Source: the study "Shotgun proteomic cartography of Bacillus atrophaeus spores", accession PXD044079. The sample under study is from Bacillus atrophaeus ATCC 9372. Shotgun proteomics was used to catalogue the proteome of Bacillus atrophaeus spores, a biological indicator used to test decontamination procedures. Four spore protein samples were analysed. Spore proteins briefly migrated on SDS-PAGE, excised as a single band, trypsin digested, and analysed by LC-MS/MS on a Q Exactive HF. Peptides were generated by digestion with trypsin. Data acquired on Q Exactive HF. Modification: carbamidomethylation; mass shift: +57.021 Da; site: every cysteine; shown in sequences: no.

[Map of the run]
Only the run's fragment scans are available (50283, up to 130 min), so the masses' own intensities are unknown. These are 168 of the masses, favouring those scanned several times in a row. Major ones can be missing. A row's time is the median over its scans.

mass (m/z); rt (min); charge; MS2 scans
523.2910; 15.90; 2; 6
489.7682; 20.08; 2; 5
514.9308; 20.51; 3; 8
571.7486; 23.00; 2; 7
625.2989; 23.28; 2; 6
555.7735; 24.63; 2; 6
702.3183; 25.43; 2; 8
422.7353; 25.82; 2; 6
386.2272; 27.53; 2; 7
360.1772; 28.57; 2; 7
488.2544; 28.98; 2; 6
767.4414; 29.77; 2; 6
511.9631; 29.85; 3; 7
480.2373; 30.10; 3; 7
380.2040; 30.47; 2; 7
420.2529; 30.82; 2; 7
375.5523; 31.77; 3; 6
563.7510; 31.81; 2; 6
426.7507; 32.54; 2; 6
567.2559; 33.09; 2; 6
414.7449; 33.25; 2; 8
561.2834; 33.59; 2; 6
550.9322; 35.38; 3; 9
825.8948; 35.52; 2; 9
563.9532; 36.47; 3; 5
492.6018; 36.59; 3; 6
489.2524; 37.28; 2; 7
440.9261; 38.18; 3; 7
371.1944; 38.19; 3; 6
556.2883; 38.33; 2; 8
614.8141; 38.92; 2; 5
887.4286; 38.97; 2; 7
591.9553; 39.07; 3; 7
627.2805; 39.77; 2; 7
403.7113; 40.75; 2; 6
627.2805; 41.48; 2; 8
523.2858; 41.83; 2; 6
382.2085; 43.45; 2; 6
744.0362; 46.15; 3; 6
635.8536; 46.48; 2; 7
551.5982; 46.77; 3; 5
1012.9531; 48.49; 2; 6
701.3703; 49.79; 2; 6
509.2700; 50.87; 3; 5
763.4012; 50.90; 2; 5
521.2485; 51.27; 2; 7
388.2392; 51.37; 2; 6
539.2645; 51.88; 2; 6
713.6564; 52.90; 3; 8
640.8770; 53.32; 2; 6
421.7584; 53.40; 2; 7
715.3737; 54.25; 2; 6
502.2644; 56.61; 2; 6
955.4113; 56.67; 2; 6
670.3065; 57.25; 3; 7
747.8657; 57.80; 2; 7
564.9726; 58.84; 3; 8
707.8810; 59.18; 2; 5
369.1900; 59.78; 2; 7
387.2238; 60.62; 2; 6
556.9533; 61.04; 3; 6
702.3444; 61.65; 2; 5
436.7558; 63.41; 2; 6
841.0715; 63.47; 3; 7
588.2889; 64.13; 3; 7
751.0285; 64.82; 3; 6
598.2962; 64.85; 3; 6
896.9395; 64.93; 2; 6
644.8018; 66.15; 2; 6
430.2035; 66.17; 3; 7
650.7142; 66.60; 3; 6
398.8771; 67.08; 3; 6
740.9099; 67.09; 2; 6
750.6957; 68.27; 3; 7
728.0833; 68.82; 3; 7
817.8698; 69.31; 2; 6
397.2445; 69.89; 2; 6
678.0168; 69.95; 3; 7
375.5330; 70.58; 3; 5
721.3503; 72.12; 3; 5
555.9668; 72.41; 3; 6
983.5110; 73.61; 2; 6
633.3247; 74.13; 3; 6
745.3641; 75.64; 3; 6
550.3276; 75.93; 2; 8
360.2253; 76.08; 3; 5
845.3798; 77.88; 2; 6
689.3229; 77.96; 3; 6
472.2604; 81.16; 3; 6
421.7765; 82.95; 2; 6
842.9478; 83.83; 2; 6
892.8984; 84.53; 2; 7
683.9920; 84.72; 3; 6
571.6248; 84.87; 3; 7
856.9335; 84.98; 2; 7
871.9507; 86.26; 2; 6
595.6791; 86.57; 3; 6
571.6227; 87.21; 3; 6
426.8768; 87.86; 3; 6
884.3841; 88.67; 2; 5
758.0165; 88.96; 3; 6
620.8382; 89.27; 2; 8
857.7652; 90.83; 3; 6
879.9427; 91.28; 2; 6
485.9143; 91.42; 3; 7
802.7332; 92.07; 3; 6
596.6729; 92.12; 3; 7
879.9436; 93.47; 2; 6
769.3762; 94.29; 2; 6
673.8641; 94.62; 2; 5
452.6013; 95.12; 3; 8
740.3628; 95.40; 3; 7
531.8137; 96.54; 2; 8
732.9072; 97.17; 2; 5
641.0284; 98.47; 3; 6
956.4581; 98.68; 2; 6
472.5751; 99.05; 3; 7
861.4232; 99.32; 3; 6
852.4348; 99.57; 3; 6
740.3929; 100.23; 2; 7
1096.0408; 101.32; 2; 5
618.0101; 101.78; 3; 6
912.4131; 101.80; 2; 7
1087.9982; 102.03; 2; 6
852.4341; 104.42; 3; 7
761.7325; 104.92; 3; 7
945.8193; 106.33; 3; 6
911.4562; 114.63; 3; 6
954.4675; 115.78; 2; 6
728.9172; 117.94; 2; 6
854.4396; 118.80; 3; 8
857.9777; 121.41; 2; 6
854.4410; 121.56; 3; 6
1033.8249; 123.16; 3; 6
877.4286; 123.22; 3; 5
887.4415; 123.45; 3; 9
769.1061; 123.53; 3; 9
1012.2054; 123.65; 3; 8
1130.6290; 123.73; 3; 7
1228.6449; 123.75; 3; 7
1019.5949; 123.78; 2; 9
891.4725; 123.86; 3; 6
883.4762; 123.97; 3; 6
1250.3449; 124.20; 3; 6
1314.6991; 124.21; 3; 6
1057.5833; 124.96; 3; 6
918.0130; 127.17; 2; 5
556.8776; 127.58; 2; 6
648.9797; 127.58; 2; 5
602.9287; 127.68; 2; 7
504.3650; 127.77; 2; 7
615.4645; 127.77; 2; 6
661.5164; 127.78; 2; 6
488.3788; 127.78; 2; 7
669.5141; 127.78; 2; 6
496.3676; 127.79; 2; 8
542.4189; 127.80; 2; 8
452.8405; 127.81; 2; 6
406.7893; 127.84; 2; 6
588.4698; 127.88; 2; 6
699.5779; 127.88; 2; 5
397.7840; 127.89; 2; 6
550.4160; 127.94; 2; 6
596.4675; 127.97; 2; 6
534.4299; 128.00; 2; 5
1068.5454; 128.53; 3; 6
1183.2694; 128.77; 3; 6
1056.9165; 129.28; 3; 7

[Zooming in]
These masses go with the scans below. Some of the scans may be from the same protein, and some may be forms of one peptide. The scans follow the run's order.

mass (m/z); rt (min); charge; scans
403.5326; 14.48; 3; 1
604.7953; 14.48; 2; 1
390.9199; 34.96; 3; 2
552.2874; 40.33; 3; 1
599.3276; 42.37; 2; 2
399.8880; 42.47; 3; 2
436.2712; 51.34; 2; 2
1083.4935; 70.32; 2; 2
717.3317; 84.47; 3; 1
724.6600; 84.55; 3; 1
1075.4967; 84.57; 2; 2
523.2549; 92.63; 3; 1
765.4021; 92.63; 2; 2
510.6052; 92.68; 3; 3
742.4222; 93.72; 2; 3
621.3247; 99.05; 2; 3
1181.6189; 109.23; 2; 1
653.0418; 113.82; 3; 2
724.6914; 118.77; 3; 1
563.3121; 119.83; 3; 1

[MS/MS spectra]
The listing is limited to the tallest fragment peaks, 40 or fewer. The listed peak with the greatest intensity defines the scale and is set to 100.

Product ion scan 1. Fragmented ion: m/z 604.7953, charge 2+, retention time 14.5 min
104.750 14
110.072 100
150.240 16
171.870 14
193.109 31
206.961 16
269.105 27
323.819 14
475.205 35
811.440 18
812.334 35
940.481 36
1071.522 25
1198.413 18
Peptide matches:
1) HMEGNTAAHLK 99%
Peak annotations: 811.440 y8; 940.481 y9; 1071.522 y10; 269.105 b2; 812.334 b8; 475.205 b9^2+; 110.072 imm. H

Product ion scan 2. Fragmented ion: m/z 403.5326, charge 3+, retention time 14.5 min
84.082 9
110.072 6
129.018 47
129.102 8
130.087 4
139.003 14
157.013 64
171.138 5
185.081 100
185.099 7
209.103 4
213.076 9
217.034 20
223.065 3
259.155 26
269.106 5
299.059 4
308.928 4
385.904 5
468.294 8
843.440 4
Peptide matches:
1) HMEGNTAAHLK 60%
2) something else 40%
Peak annotations: 468.294 y4; 269.106 b2; 129.102 y1-H2O; 130.087 y1-NH3; 84.082 imm. K-NH3; 110.072 imm. H

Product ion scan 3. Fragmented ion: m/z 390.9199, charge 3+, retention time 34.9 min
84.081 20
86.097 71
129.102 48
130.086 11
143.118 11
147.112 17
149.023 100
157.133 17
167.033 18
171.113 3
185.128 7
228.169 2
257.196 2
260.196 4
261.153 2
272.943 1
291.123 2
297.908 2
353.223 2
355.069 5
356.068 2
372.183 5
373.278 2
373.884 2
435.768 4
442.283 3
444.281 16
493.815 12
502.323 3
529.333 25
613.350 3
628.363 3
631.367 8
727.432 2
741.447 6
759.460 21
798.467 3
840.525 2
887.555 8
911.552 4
Peptide matches:
1) LAVKKEELLK 99%
Peak annotations: 147.112 y1; 260.196 y2; 373.278 y3; 502.323 y4; 631.367 y5; 759.460 y6; 887.555 y7; 444.281 y7^2+; 493.815 y8^2+; 529.333 y9^2+; 353.223 y9^3+; 185.128 b2; 798.467 b7; 911.552 b8; 129.102 y1-H2O; 130.086 y1-NH3; 613.350 y5-H2O; 741.447 y6-H2O; 435.768 y7-NH3^2+; 157.133 a2; 143.118 internal-AV-CO; 171.113 internal-AV; 228.169 internal-VK; 257.196 internal-KK; 84.081 imm. K-NH3; 86.097 imm. L/I

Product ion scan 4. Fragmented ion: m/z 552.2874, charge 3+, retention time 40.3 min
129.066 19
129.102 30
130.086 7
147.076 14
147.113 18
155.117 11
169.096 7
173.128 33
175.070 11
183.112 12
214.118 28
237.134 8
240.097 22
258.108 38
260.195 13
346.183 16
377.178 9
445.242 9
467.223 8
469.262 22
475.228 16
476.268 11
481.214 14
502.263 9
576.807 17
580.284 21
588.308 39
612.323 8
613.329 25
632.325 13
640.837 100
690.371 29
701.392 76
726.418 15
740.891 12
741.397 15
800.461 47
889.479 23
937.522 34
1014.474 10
Peptide matches:
1) SSTVGASQHVIIENGR 99%
Peak annotations: 346.183 y3; 475.228 y4; 588.308 y5; 701.392 y6; 800.461 y7; 937.522 y8; 469.262 y8^2+; 576.807 y10^2+; 612.323 y11^2+; 640.837 y12^2+; 690.371 y13^2+; 740.891 y14^2+; 175.070 b2; 632.325 y12-NH3^2+; 258.108 b3-H2O; 147.076 a2; 129.066 internal-GA; 237.134 internal-HV; 741.397 y14^2+ 13C

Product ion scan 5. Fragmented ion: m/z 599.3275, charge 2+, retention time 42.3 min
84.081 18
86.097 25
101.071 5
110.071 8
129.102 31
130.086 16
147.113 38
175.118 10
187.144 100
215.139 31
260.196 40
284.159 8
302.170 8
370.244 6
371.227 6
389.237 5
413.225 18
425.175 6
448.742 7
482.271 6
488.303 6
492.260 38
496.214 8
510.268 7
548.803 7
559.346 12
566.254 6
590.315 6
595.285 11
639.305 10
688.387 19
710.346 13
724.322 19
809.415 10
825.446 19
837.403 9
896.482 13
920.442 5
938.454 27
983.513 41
Peptide matches:
1) TLSAHEAVELK 99%
Peak annotations: 147.113 y1; 260.196 y2; 389.237 y3; 488.303 y4; 559.346 y5; 688.387 y6; 825.446 y7; 413.225 y7^2+; 896.482 y8; 448.742 y8^2+; 983.513 y9; 492.260 y9^2+; 548.803 y10^2+; 215.139 b2; 302.170 b3; 510.268 b5; 639.305 b6; 710.346 b7; 809.415 b8; 938.454 b9; 129.102 y1-H2O; 130.086 y1-NH3; 371.227 y3-H2O; 284.159 b3-H2O; 920.442 b9-H2O; 187.144 a2; 482.271 a5; 590.315 parent-H2O^2+; 425.175 internal-SAHE; 84.081 imm. K-NH3; 86.097 imm. L/I; 110.071 imm. H

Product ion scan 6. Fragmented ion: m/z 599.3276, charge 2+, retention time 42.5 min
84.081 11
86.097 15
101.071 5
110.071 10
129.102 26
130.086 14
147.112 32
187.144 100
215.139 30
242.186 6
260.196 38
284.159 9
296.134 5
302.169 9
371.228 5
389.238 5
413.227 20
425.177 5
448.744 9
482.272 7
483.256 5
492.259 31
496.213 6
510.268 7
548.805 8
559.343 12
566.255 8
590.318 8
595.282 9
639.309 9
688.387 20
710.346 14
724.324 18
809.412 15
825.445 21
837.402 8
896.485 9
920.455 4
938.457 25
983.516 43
Same precursor as scan 5 and at about the same time. The peaks in common include that scan's y6, y7, y7^2+, y8, y8^2+, y9, y9^2+ and y10^2+.
Peptide matches:
1) TLSAHEAVELK 99%
Peak annotations: 147.112 y1; 260.196 y2; 389.238 y3; 559.343 y5; 688.387 y6; 825.445 y7; 413.227 y7^2+; 896.485 y8; 448.744 y8^2+; 983.516 y9; 492.259 y9^2+; 548.805 y10^2+; 215.139 b2; 302.169 b3; 510.268 b5; 639.309 b6; 710.346 b7; 809.412 b8; 938.457 b9; 129.102 y1-H2O; 130.086 y1-NH3; 242.186 y2-H2O; 371.228 y3-H2O; 483.256 y9-H2O^2+; 284.159 b3-H2O; 187.144 a2; 482.272 a5; 590.318 parent-H2O^2+; 296.134 internal-SAH; 425.177 internal-SAHE; 84.081 imm. K-NH3; 86.097 imm. L/I; 110.071 imm. H

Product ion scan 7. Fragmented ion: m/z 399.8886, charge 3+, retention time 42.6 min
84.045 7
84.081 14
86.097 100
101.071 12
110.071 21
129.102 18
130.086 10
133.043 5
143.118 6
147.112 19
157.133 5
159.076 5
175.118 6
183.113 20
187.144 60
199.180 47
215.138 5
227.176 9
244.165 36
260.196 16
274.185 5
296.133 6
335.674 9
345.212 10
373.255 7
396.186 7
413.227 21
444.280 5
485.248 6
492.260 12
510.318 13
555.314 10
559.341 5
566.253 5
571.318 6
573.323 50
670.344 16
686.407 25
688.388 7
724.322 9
Same neutral mass as scan 6, at another charge and at about the same time. Shared peaks include that scan's b2, y1, y2, y5, y6, y7^2+ and y9^2+.
Peptide matches:
1) TLSAHEAVELK 99%
Peak annotations: 147.112 y1; 260.196 y2; 559.341 y5; 688.388 y6; 413.227 y7^2+; 492.260 y9^2+; 215.138 b2; 129.102 y1-H2O; 130.086 y1-NH3; 187.144 a2; 159.076 internal-SA; 296.133 internal-SAH; 84.045 imm. E-H2O; 84.081 imm. K-NH3; 86.097 imm. L/I; 110.071 imm. H

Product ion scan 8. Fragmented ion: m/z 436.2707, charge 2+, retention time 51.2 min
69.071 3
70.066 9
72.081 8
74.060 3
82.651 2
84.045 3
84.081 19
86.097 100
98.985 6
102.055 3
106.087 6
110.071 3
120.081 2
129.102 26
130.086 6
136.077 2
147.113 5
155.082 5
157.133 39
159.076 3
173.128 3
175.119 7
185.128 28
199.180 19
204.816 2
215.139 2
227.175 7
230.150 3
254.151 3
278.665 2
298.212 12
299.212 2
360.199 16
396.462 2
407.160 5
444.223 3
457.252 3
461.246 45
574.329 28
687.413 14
Peptide matches:
1) AIIITGAGR 99%
Peak annotations: 175.119 y1; 360.199 y4; 461.246 y5; 574.329 y6; 687.413 y7; 185.128 b2; 298.212 b3; 444.223 y5-NH3; 278.665 y6-H2O^2+; 157.133 a2; 159.076 internal-TG; 199.180 internal-II-CO; 215.139 internal-IT; 227.175 internal-II; 74.060 imm. T; 86.097 imm. L/I

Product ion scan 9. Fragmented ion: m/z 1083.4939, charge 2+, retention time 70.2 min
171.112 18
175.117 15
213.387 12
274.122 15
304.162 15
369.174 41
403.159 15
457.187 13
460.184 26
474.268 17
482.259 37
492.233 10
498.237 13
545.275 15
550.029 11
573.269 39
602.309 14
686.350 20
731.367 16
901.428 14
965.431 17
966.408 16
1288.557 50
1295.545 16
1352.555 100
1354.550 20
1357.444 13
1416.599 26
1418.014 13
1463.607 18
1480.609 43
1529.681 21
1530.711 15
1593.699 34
Peptide matches:
1) AVECIIQGSNESM(ox)EQGLER 99%
Peak annotations: 175.117 y1; 304.162 y2; 474.268 y4; 731.367 y6; 965.431 y8; 1295.545 y11; 1352.555 y12; 1480.609 y13; 1593.699 y14; 171.112 b2; 460.184 b4; 573.269 b5; 686.350 b6; 1288.557 b12; 901.428 y8-CH4SO; 1463.607 y13-NH3; 545.275 a5; 274.122 internal-CI

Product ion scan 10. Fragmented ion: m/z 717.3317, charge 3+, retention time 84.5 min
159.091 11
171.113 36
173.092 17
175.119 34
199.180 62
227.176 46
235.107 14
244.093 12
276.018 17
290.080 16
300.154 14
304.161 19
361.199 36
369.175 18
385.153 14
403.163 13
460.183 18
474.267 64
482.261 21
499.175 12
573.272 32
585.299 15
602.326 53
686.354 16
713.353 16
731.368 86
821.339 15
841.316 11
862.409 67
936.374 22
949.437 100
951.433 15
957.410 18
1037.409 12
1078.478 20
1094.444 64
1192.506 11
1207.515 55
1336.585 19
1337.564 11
Against scan 9, the neutral mass is about 16.00 Da lighter. The peaks in common include that scan's b2, b4, b5, b6, y1, y2, y4 and y6. Shifted by that mass: scan 9's y8 to 949.437.
Peptide matches:
1) AVECIIQGSNESMEQGLER 99%
Peak annotations: 175.119 y1; 304.161 y2; 474.267 y4; 602.326 y5; 731.368 y6; 862.409 y7; 949.437 y8; 1078.478 y9; 1336.585 y12; 171.113 b2; 300.154 b3; 460.183 b4; 573.272 b5; 686.354 b6; 585.299 y5-NH3; 713.353 y6-H2O; 244.093 internal-NE; 290.080 internal-EC; 385.153 internal-ECI-H2O; 403.163 internal-ECI
Probable co-eluting peptide: IIIGTDEESDWR (2+), giving 227.176 b2; 361.199 y2; 821.339 y6; 936.374 y7; 1037.409 y8; 1094.444 y9; 1207.515 y10

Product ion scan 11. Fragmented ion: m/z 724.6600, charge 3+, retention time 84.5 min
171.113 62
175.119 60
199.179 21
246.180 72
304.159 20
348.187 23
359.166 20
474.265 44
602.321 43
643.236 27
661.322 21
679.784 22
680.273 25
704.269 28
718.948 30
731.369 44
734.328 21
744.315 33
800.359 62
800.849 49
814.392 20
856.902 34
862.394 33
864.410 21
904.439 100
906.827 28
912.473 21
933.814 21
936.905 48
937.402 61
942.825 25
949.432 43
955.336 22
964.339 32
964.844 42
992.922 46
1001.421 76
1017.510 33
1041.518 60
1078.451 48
Against scan 10, the neutral mass is about 21.98 Da heavier. The peaks in common include scan 10's b2, y1, y2, y4, y5, y6, y7 and y8.
Peptide matches:
1) AVECIIQGSNESMEQGLER and a sodium ion in place of a proton (+21.982 Da), position not fixed by the fragments 90%
Peak annotations: 175.119 y1; 304.159 y2; 474.265 y4; 602.321 y5; 731.369 y6; 862.394 y7; 949.432 y8; 679.784 y12^2+; 800.359 y14^2+; 856.902 y15^2+; 936.905 y16^2+; 1001.421 y17^2+; 171.113 b2; 992.922 y17-NH3^2+; 937.402 y16^2+ 13C

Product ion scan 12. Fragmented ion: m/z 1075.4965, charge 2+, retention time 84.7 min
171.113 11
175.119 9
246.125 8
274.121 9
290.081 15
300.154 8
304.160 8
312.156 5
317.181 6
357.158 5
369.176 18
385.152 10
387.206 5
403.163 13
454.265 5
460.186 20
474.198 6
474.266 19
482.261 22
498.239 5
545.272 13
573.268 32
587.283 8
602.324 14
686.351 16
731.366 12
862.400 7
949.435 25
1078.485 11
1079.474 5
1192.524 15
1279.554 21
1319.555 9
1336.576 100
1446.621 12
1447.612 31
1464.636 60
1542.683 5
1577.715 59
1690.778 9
Same neutral mass as scan 10, at another charge and at about the same time. The peaks in common include scan 10's y2, y4, y5, y6, y7, y8, y9 and y12.
Peptide matches:
1) AVECIIQGSNESMEQGLER 99%
Peak annotations: 175.119 y1; 304.160 y2; 474.266 y4; 602.324 y5; 731.366 y6; 862.400 y7; 949.435 y8; 1078.485 y9; 1192.524 y10; 1279.554 y11; 1336.576 y12; 1464.636 y13; 1577.715 y14; 171.113 b2; 300.154 b3; 460.186 b4; 573.268 b5; 686.351 b6; 1319.555 y12-NH3; 1446.621 y13-H2O; 1447.612 y13-NH3; 545.272 a5; 246.125 internal-CI-CO; 274.121 internal-CI; 290.081 internal-EC; 385.152 internal-ECI-H2O; 387.206 internal-CII; 403.163 internal-ECI

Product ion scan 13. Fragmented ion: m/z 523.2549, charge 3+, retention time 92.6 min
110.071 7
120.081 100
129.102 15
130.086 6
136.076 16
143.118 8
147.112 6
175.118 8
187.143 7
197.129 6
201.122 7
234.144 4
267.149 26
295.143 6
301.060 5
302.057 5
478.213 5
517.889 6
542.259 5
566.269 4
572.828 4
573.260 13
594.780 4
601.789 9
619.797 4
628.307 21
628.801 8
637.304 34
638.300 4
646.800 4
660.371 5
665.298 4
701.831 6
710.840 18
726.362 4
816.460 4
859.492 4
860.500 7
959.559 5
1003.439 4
Peptide matches:
1) FFAAGADIKEFVSK with a calcium ion in place of two protons (+37.947 Da) (unlocalised) 40%
2) something else 60%
Peak annotations: 147.112 y1; 234.144 y2; 566.269 y10^2+; 601.789 y11^2+; 637.304 y12^2+; 710.840 y13^2+; 295.143 b2; 129.102 y1-H2O; 130.086 y1-NH3; 628.307 y12-H2O^2+; 701.831 y13-H2O^2+; 267.149 a2; 120.081 imm. F

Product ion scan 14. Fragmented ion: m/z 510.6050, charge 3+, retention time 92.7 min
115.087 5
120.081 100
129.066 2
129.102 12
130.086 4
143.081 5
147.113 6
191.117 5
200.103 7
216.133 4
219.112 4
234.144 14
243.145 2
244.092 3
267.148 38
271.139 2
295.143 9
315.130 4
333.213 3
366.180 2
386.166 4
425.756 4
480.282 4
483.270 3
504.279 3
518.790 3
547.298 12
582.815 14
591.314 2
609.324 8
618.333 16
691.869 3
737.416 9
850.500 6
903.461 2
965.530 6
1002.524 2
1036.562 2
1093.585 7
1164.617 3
Peptide matches:
1) FFAAGADIKEFVSK 99%
Peak annotations: 147.113 y1; 234.144 y2; 333.213 y3; 480.282 y4; 609.324 y5; 737.416 y6; 850.500 y7; 425.756 y7^2+; 965.530 y8; 483.270 y8^2+; 1036.562 y9; 518.790 y9^2+; 1093.585 y10; 547.298 y10^2+; 1164.617 y11; 582.815 y11^2+; 618.333 y12^2+; 691.869 y13^2+; 295.143 b2; 366.180 b3; 129.102 y1-H2O; 130.086 y1-NH3; 216.133 y2-H2O; 591.314 y5-H2O; 903.461 b9-H2O; 267.148 a2; 115.087 internal-AA-CO; 129.066 internal-AG; 143.081 internal-AA; 191.117 internal-FA-CO; 200.103 internal-AAG; 219.112 internal-FA; 244.092 internal-GAD; 271.139 internal-AAGA; 315.130 internal-AGAD; 504.279 internal-KEFV; 120.081 imm. F

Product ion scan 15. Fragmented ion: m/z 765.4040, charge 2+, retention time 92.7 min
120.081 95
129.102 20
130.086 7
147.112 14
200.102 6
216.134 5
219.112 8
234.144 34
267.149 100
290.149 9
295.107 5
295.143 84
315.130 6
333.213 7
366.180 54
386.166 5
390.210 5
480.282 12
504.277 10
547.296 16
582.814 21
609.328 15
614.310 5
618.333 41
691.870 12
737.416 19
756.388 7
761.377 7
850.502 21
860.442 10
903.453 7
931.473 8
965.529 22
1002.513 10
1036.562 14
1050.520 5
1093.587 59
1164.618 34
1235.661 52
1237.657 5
The same neutral mass as scan 14, in a different charge state and at about the same time. The peaks in common include that scan's y8, y9, y10, y10^2+, y11, y11^2+, y12^2+ and y13^2+.
Peptide matches:
1) FFAAGADIKEFVSK 99%
Peak annotations: 147.112 y1; 234.144 y2; 333.213 y3; 480.282 y4; 609.328 y5; 737.416 y6; 850.502 y7; 965.529 y8; 1036.562 y9; 1093.587 y10; 547.296 y10^2+; 1164.618 y11; 582.814 y11^2+; 1235.661 y12; 618.333 y12^2+; 691.870 y13^2+; 295.143 b2; 366.180 b3; 1050.520 b10; 129.102 y1-H2O; 130.086 y1-NH3; 216.134 y2-H2O; 267.149 a2; 756.388 parent-H2O^2+; 200.102 internal-AAG; 219.112 internal-FA; 290.149 internal-FAA; 315.130 internal-AGAD; 504.277 internal-KEFV; 120.081 imm. F

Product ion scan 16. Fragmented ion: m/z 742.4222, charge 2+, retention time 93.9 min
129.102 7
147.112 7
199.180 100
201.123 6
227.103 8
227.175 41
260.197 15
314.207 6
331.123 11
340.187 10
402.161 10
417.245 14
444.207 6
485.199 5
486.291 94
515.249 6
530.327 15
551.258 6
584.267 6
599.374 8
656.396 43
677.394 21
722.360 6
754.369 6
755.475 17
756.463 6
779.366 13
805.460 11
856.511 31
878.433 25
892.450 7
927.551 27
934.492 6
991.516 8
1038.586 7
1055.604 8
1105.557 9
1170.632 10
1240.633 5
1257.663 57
Peptide matches:
1) IISDQATVGLPELK 99%
Peak annotations: 147.112 y1; 260.197 y2; 486.291 y4; 599.374 y5; 656.396 y6; 856.511 y8; 927.551 y9; 1055.604 y10; 1170.632 y11; 1257.663 y12; 227.175 b2; 314.207 b3; 129.102 y1-H2O; 1038.586 y10-NH3; 1240.633 y12-NH3; 199.180 a2; 201.123 internal-IS; 227.103 internal-PE; 331.123 internal-SDQ; 340.187 internal-LPE; 402.161 internal-SDQA; 444.207 internal-ISDQ

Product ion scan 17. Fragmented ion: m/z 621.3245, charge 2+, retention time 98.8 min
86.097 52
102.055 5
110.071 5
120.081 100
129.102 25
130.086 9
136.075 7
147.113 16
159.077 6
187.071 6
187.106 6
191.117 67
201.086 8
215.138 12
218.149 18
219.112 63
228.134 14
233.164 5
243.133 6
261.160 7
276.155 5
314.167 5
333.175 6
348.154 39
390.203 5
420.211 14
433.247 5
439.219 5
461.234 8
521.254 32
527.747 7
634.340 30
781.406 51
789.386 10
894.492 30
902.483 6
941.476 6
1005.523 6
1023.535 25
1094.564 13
Peptide matches:
1) FAELFLTSDAK 99%
Peak annotations: 147.113 y1; 218.149 y2; 333.175 y3; 420.211 y4; 521.254 y5; 634.340 y6; 781.406 y7; 894.492 y8; 1023.535 y9; 1094.564 y10; 219.112 b2; 348.154 b3; 461.234 b4; 129.102 y1-H2O; 130.086 y1-NH3; 1005.523 y9-H2O; 191.117 a2; 433.247 a4; 159.077 internal-DA-CO; 187.071 internal-DA; 201.086 internal-AE; 215.138 internal-LT; 233.164 internal-LF-CO; 243.133 internal-EL; 261.160 internal-LF; 390.203 internal-ELF; 86.097 imm. L/I; 102.055 imm. E; 120.081 imm. F

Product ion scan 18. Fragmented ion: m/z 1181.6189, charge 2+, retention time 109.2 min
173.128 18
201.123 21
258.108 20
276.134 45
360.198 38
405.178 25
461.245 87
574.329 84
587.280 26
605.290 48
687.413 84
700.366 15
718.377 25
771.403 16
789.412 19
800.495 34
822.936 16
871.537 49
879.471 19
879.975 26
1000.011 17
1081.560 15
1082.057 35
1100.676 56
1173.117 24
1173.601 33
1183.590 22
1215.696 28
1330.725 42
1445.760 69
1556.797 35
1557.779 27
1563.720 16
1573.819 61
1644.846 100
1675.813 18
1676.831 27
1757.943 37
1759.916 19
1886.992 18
Compared with scan 8, the neutral mass is about 1490.70 Da heavier. Recurring here: scan 8's y4, y5, y6 and y7. Moved by the same mass: scan 8's b2 to 1675.813 (b15 here).
Peptide matches:
1) SLFQELAQDDDTKAIIITGAGR 99%
Peak annotations: 360.198 y4; 461.245 y5; 574.329 y6; 687.413 y7; 800.495 y8; 871.537 y9; 1100.676 y11; 1215.696 y12; 1330.725 y13; 1445.760 y14; 1573.819 y15; 1644.846 y16; 822.936 y16^2+; 1757.943 y17; 879.471 y17^2+; 1886.992 y18; 1081.560 y20^2+; 201.123 b2; 605.290 b5; 718.377 b6; 789.412 b7; 1675.813 b15; 1556.797 y15-NH3; 587.280 b5-H2O; 700.366 b6-H2O; 771.403 b7-H2O; 173.128 a2; 258.108 internal-QE; 276.134 internal-FQ; 405.178 internal-FQE; 879.975 y17^2+ 13C; 1082.057 y20^2+ 13C

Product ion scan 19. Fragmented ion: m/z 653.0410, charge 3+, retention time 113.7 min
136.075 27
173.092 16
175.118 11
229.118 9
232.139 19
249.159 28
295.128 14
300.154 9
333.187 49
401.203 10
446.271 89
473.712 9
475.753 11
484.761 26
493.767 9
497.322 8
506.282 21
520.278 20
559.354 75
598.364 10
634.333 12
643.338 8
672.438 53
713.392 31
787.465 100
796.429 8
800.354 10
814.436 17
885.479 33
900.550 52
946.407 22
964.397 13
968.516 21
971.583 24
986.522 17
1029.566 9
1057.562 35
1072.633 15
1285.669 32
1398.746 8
Peptide matches:
1) LRNITDTATALDLILTGR 99%
Peak annotations: 175.118 y1; 232.139 y2; 333.187 y3; 446.271 y4; 559.354 y5; 672.438 y6; 787.465 y7; 900.550 y8; 971.583 y9; 1072.633 y10; 497.322 b4; 249.159 b4^2+; 598.364 b5; 713.392 b6; 814.436 b7; 885.479 b8; 986.522 b9; 493.767 b9^2+; 1057.562 b10; 1285.669 b12; 643.338 b12^2+; 1398.746 b13; 796.429 b7-H2O; 968.516 b9-H2O; 484.761 b9-H2O^2+; 520.278 b10-H2O^2+; 634.333 b12-H2O^2+; 1029.566 a10; 173.092 internal-TA; 229.118 internal-LD; 300.154 internal-ALD; 401.203 internal-TALD

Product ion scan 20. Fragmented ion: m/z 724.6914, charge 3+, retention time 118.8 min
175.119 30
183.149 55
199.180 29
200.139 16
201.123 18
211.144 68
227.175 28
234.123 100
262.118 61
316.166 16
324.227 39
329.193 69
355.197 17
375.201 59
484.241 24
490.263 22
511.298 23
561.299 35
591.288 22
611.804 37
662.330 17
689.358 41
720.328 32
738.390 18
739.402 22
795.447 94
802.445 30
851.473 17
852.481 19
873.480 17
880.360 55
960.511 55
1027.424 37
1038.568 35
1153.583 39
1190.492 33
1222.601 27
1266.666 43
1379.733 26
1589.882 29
Peptide matches:
1) LLLGTWQGIYFCEFDGPR 90%
Peak annotations: 175.119 y1; 329.193 y3; 591.288 y5; 720.328 y6; 880.360 y7; 1027.424 y8; 1190.492 y9; 227.175 b2; 851.473 b8-H2O; 199.180 a2
Probable co-eluting peptide: NFIPIPLILDGEILDHNLK (3+), giving 262.118 b2; 375.201 b3; 511.298 y4; 1153.583 y10; 1266.666 y11; 1589.882 y14

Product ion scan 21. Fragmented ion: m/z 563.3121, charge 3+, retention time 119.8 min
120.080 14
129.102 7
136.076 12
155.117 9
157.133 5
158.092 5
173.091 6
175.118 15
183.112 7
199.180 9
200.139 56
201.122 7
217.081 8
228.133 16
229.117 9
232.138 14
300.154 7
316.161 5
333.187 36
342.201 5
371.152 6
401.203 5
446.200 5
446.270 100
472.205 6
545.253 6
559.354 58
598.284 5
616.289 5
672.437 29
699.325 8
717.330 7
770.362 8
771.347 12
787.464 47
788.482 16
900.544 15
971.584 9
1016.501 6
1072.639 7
Relative to scan 19, the neutral mass is about 269.19 Da lighter. Shared peaks include scan 19's y3, y4, y5, y6, y7, y8, y9 and y10. Moved by the same mass: scan 19's b4 to 228.133 (b2 here), b7 to 545.253 (b5 here), b8 to 616.289 (b6 here), b9 to 717.330 (b7 here).
Peptide matches:
1) NITDTATALDLILTGR 99%
Peak annotations: 175.118 y1; 232.138 y2; 333.187 y3; 446.270 y4; 559.354 y5; 672.437 y6; 787.464 y7; 900.544 y8; 971.584 y9; 1072.639 y10; 228.133 b2; 545.253 b5; 616.289 b6; 717.330 b7; 158.092 y1-NH3; 316.161 y3-NH3; 598.284 b6-H2O; 699.325 b7-H2O; 770.362 b8-H2O; 771.347 b8-NH3; 200.139 a2; 173.091 internal-TA; 201.122 internal-LD-CO; 217.081 internal-TD; 229.117 internal-LD; 300.154 internal-ALD; 342.201 internal-LDL; 401.203 internal-TALD

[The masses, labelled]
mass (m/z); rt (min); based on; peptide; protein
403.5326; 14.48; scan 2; HMEGNTAAHLK (uncertain); YjbQ family protein (A0ABN3ZH30), if the peptide is right
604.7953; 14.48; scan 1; HMEGNTAAHLK; YjbQ family protein (A0ABN3ZH30)
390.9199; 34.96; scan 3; LAVKKEELLK; Enoyl-CoA hydratase (A0ABN3ZBH4)
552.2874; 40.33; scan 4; SSTVGASQHVIIENGR; YjbQ family protein (A0ABN3ZH30)
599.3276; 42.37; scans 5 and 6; TLSAHEAVELK; Enoyl-CoA hydratase (A0ABN3ZBH4)
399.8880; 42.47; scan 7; TLSAHEAVELK; Enoyl-CoA hydratase (A0ABN3ZBH4)
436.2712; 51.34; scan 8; AIIITGAGR; Enoyl-CoA hydratase (A0ABN3ZBH4)
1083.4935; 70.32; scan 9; AVECIIQGSNESM(ox)EQGLER; Enoyl-CoA hydratase (A0ABN3ZBH4)
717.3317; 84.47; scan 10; AVECIIQGSNESMEQGLER; Enoyl-CoA hydratase (A0ABN3ZBH4)
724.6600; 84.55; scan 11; AVECIIQGSNESMEQGLER with a sodium ion in place of a proton (+21.982 Da); the site is not settled; Enoyl-CoA hydratase (A0ABN3ZBH4)
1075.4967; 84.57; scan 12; AVECIIQGSNESMEQGLER; Enoyl-CoA hydratase (A0ABN3ZBH4)
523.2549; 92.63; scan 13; FFAAGADIKEFVSK and a calcium ion in place of two protons (+37.947 Da), position not fixed by the fragments (only a guess); Enoyl-CoA hydratase (A0ABN3ZBH4), if the peptide is right
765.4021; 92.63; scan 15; FFAAGADIKEFVSK; Enoyl-CoA hydratase (A0ABN3ZBH4)
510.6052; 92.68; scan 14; FFAAGADIKEFVSK; Enoyl-CoA hydratase (A0ABN3ZBH4)
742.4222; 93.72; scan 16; IISDQATVGLPELK; Enoyl-CoA hydratase (A0ABN3ZBH4)
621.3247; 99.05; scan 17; FAELFLTSDAK; Enoyl-CoA hydratase (A0ABN3ZBH4)
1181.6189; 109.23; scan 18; SLFQELAQDDDTKAIIITGAGR; Enoyl-CoA hydratase (A0ABN3ZBH4)
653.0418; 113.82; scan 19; LRNITDTATALDLILTGR; Enoyl-CoA hydratase (A0ABN3ZBH4)
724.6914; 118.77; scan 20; LLLGTWQGIYFCEFDGPR; YjbQ family protein (A0ABN3ZH30)
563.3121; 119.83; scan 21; NITDTATALDLILTGR; Enoyl-CoA hydratase (A0ABN3ZBH4)

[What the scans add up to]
- Scans 1, 4 and 20: 3 peptides of YjbQ family protein (BATR1942_13475, A0ABN3ZH30). These scans cover residues 78-122 of its 132 residues. Scan 2 may belong here too.
- Scans 3, 5, 6, 7, 8, 9, 10, 11, 12, 14, 15, 16, 17, 18, 19 and 21: 10 peptides of Enoyl-CoA hydratase (BATR1942_02825, A0ABN3ZBH4). These scans cover residues 37-72, 123-136, 149-177, 181-190, 211-229 and 234-244 of its 261 residues. Scan 13 may belong here too.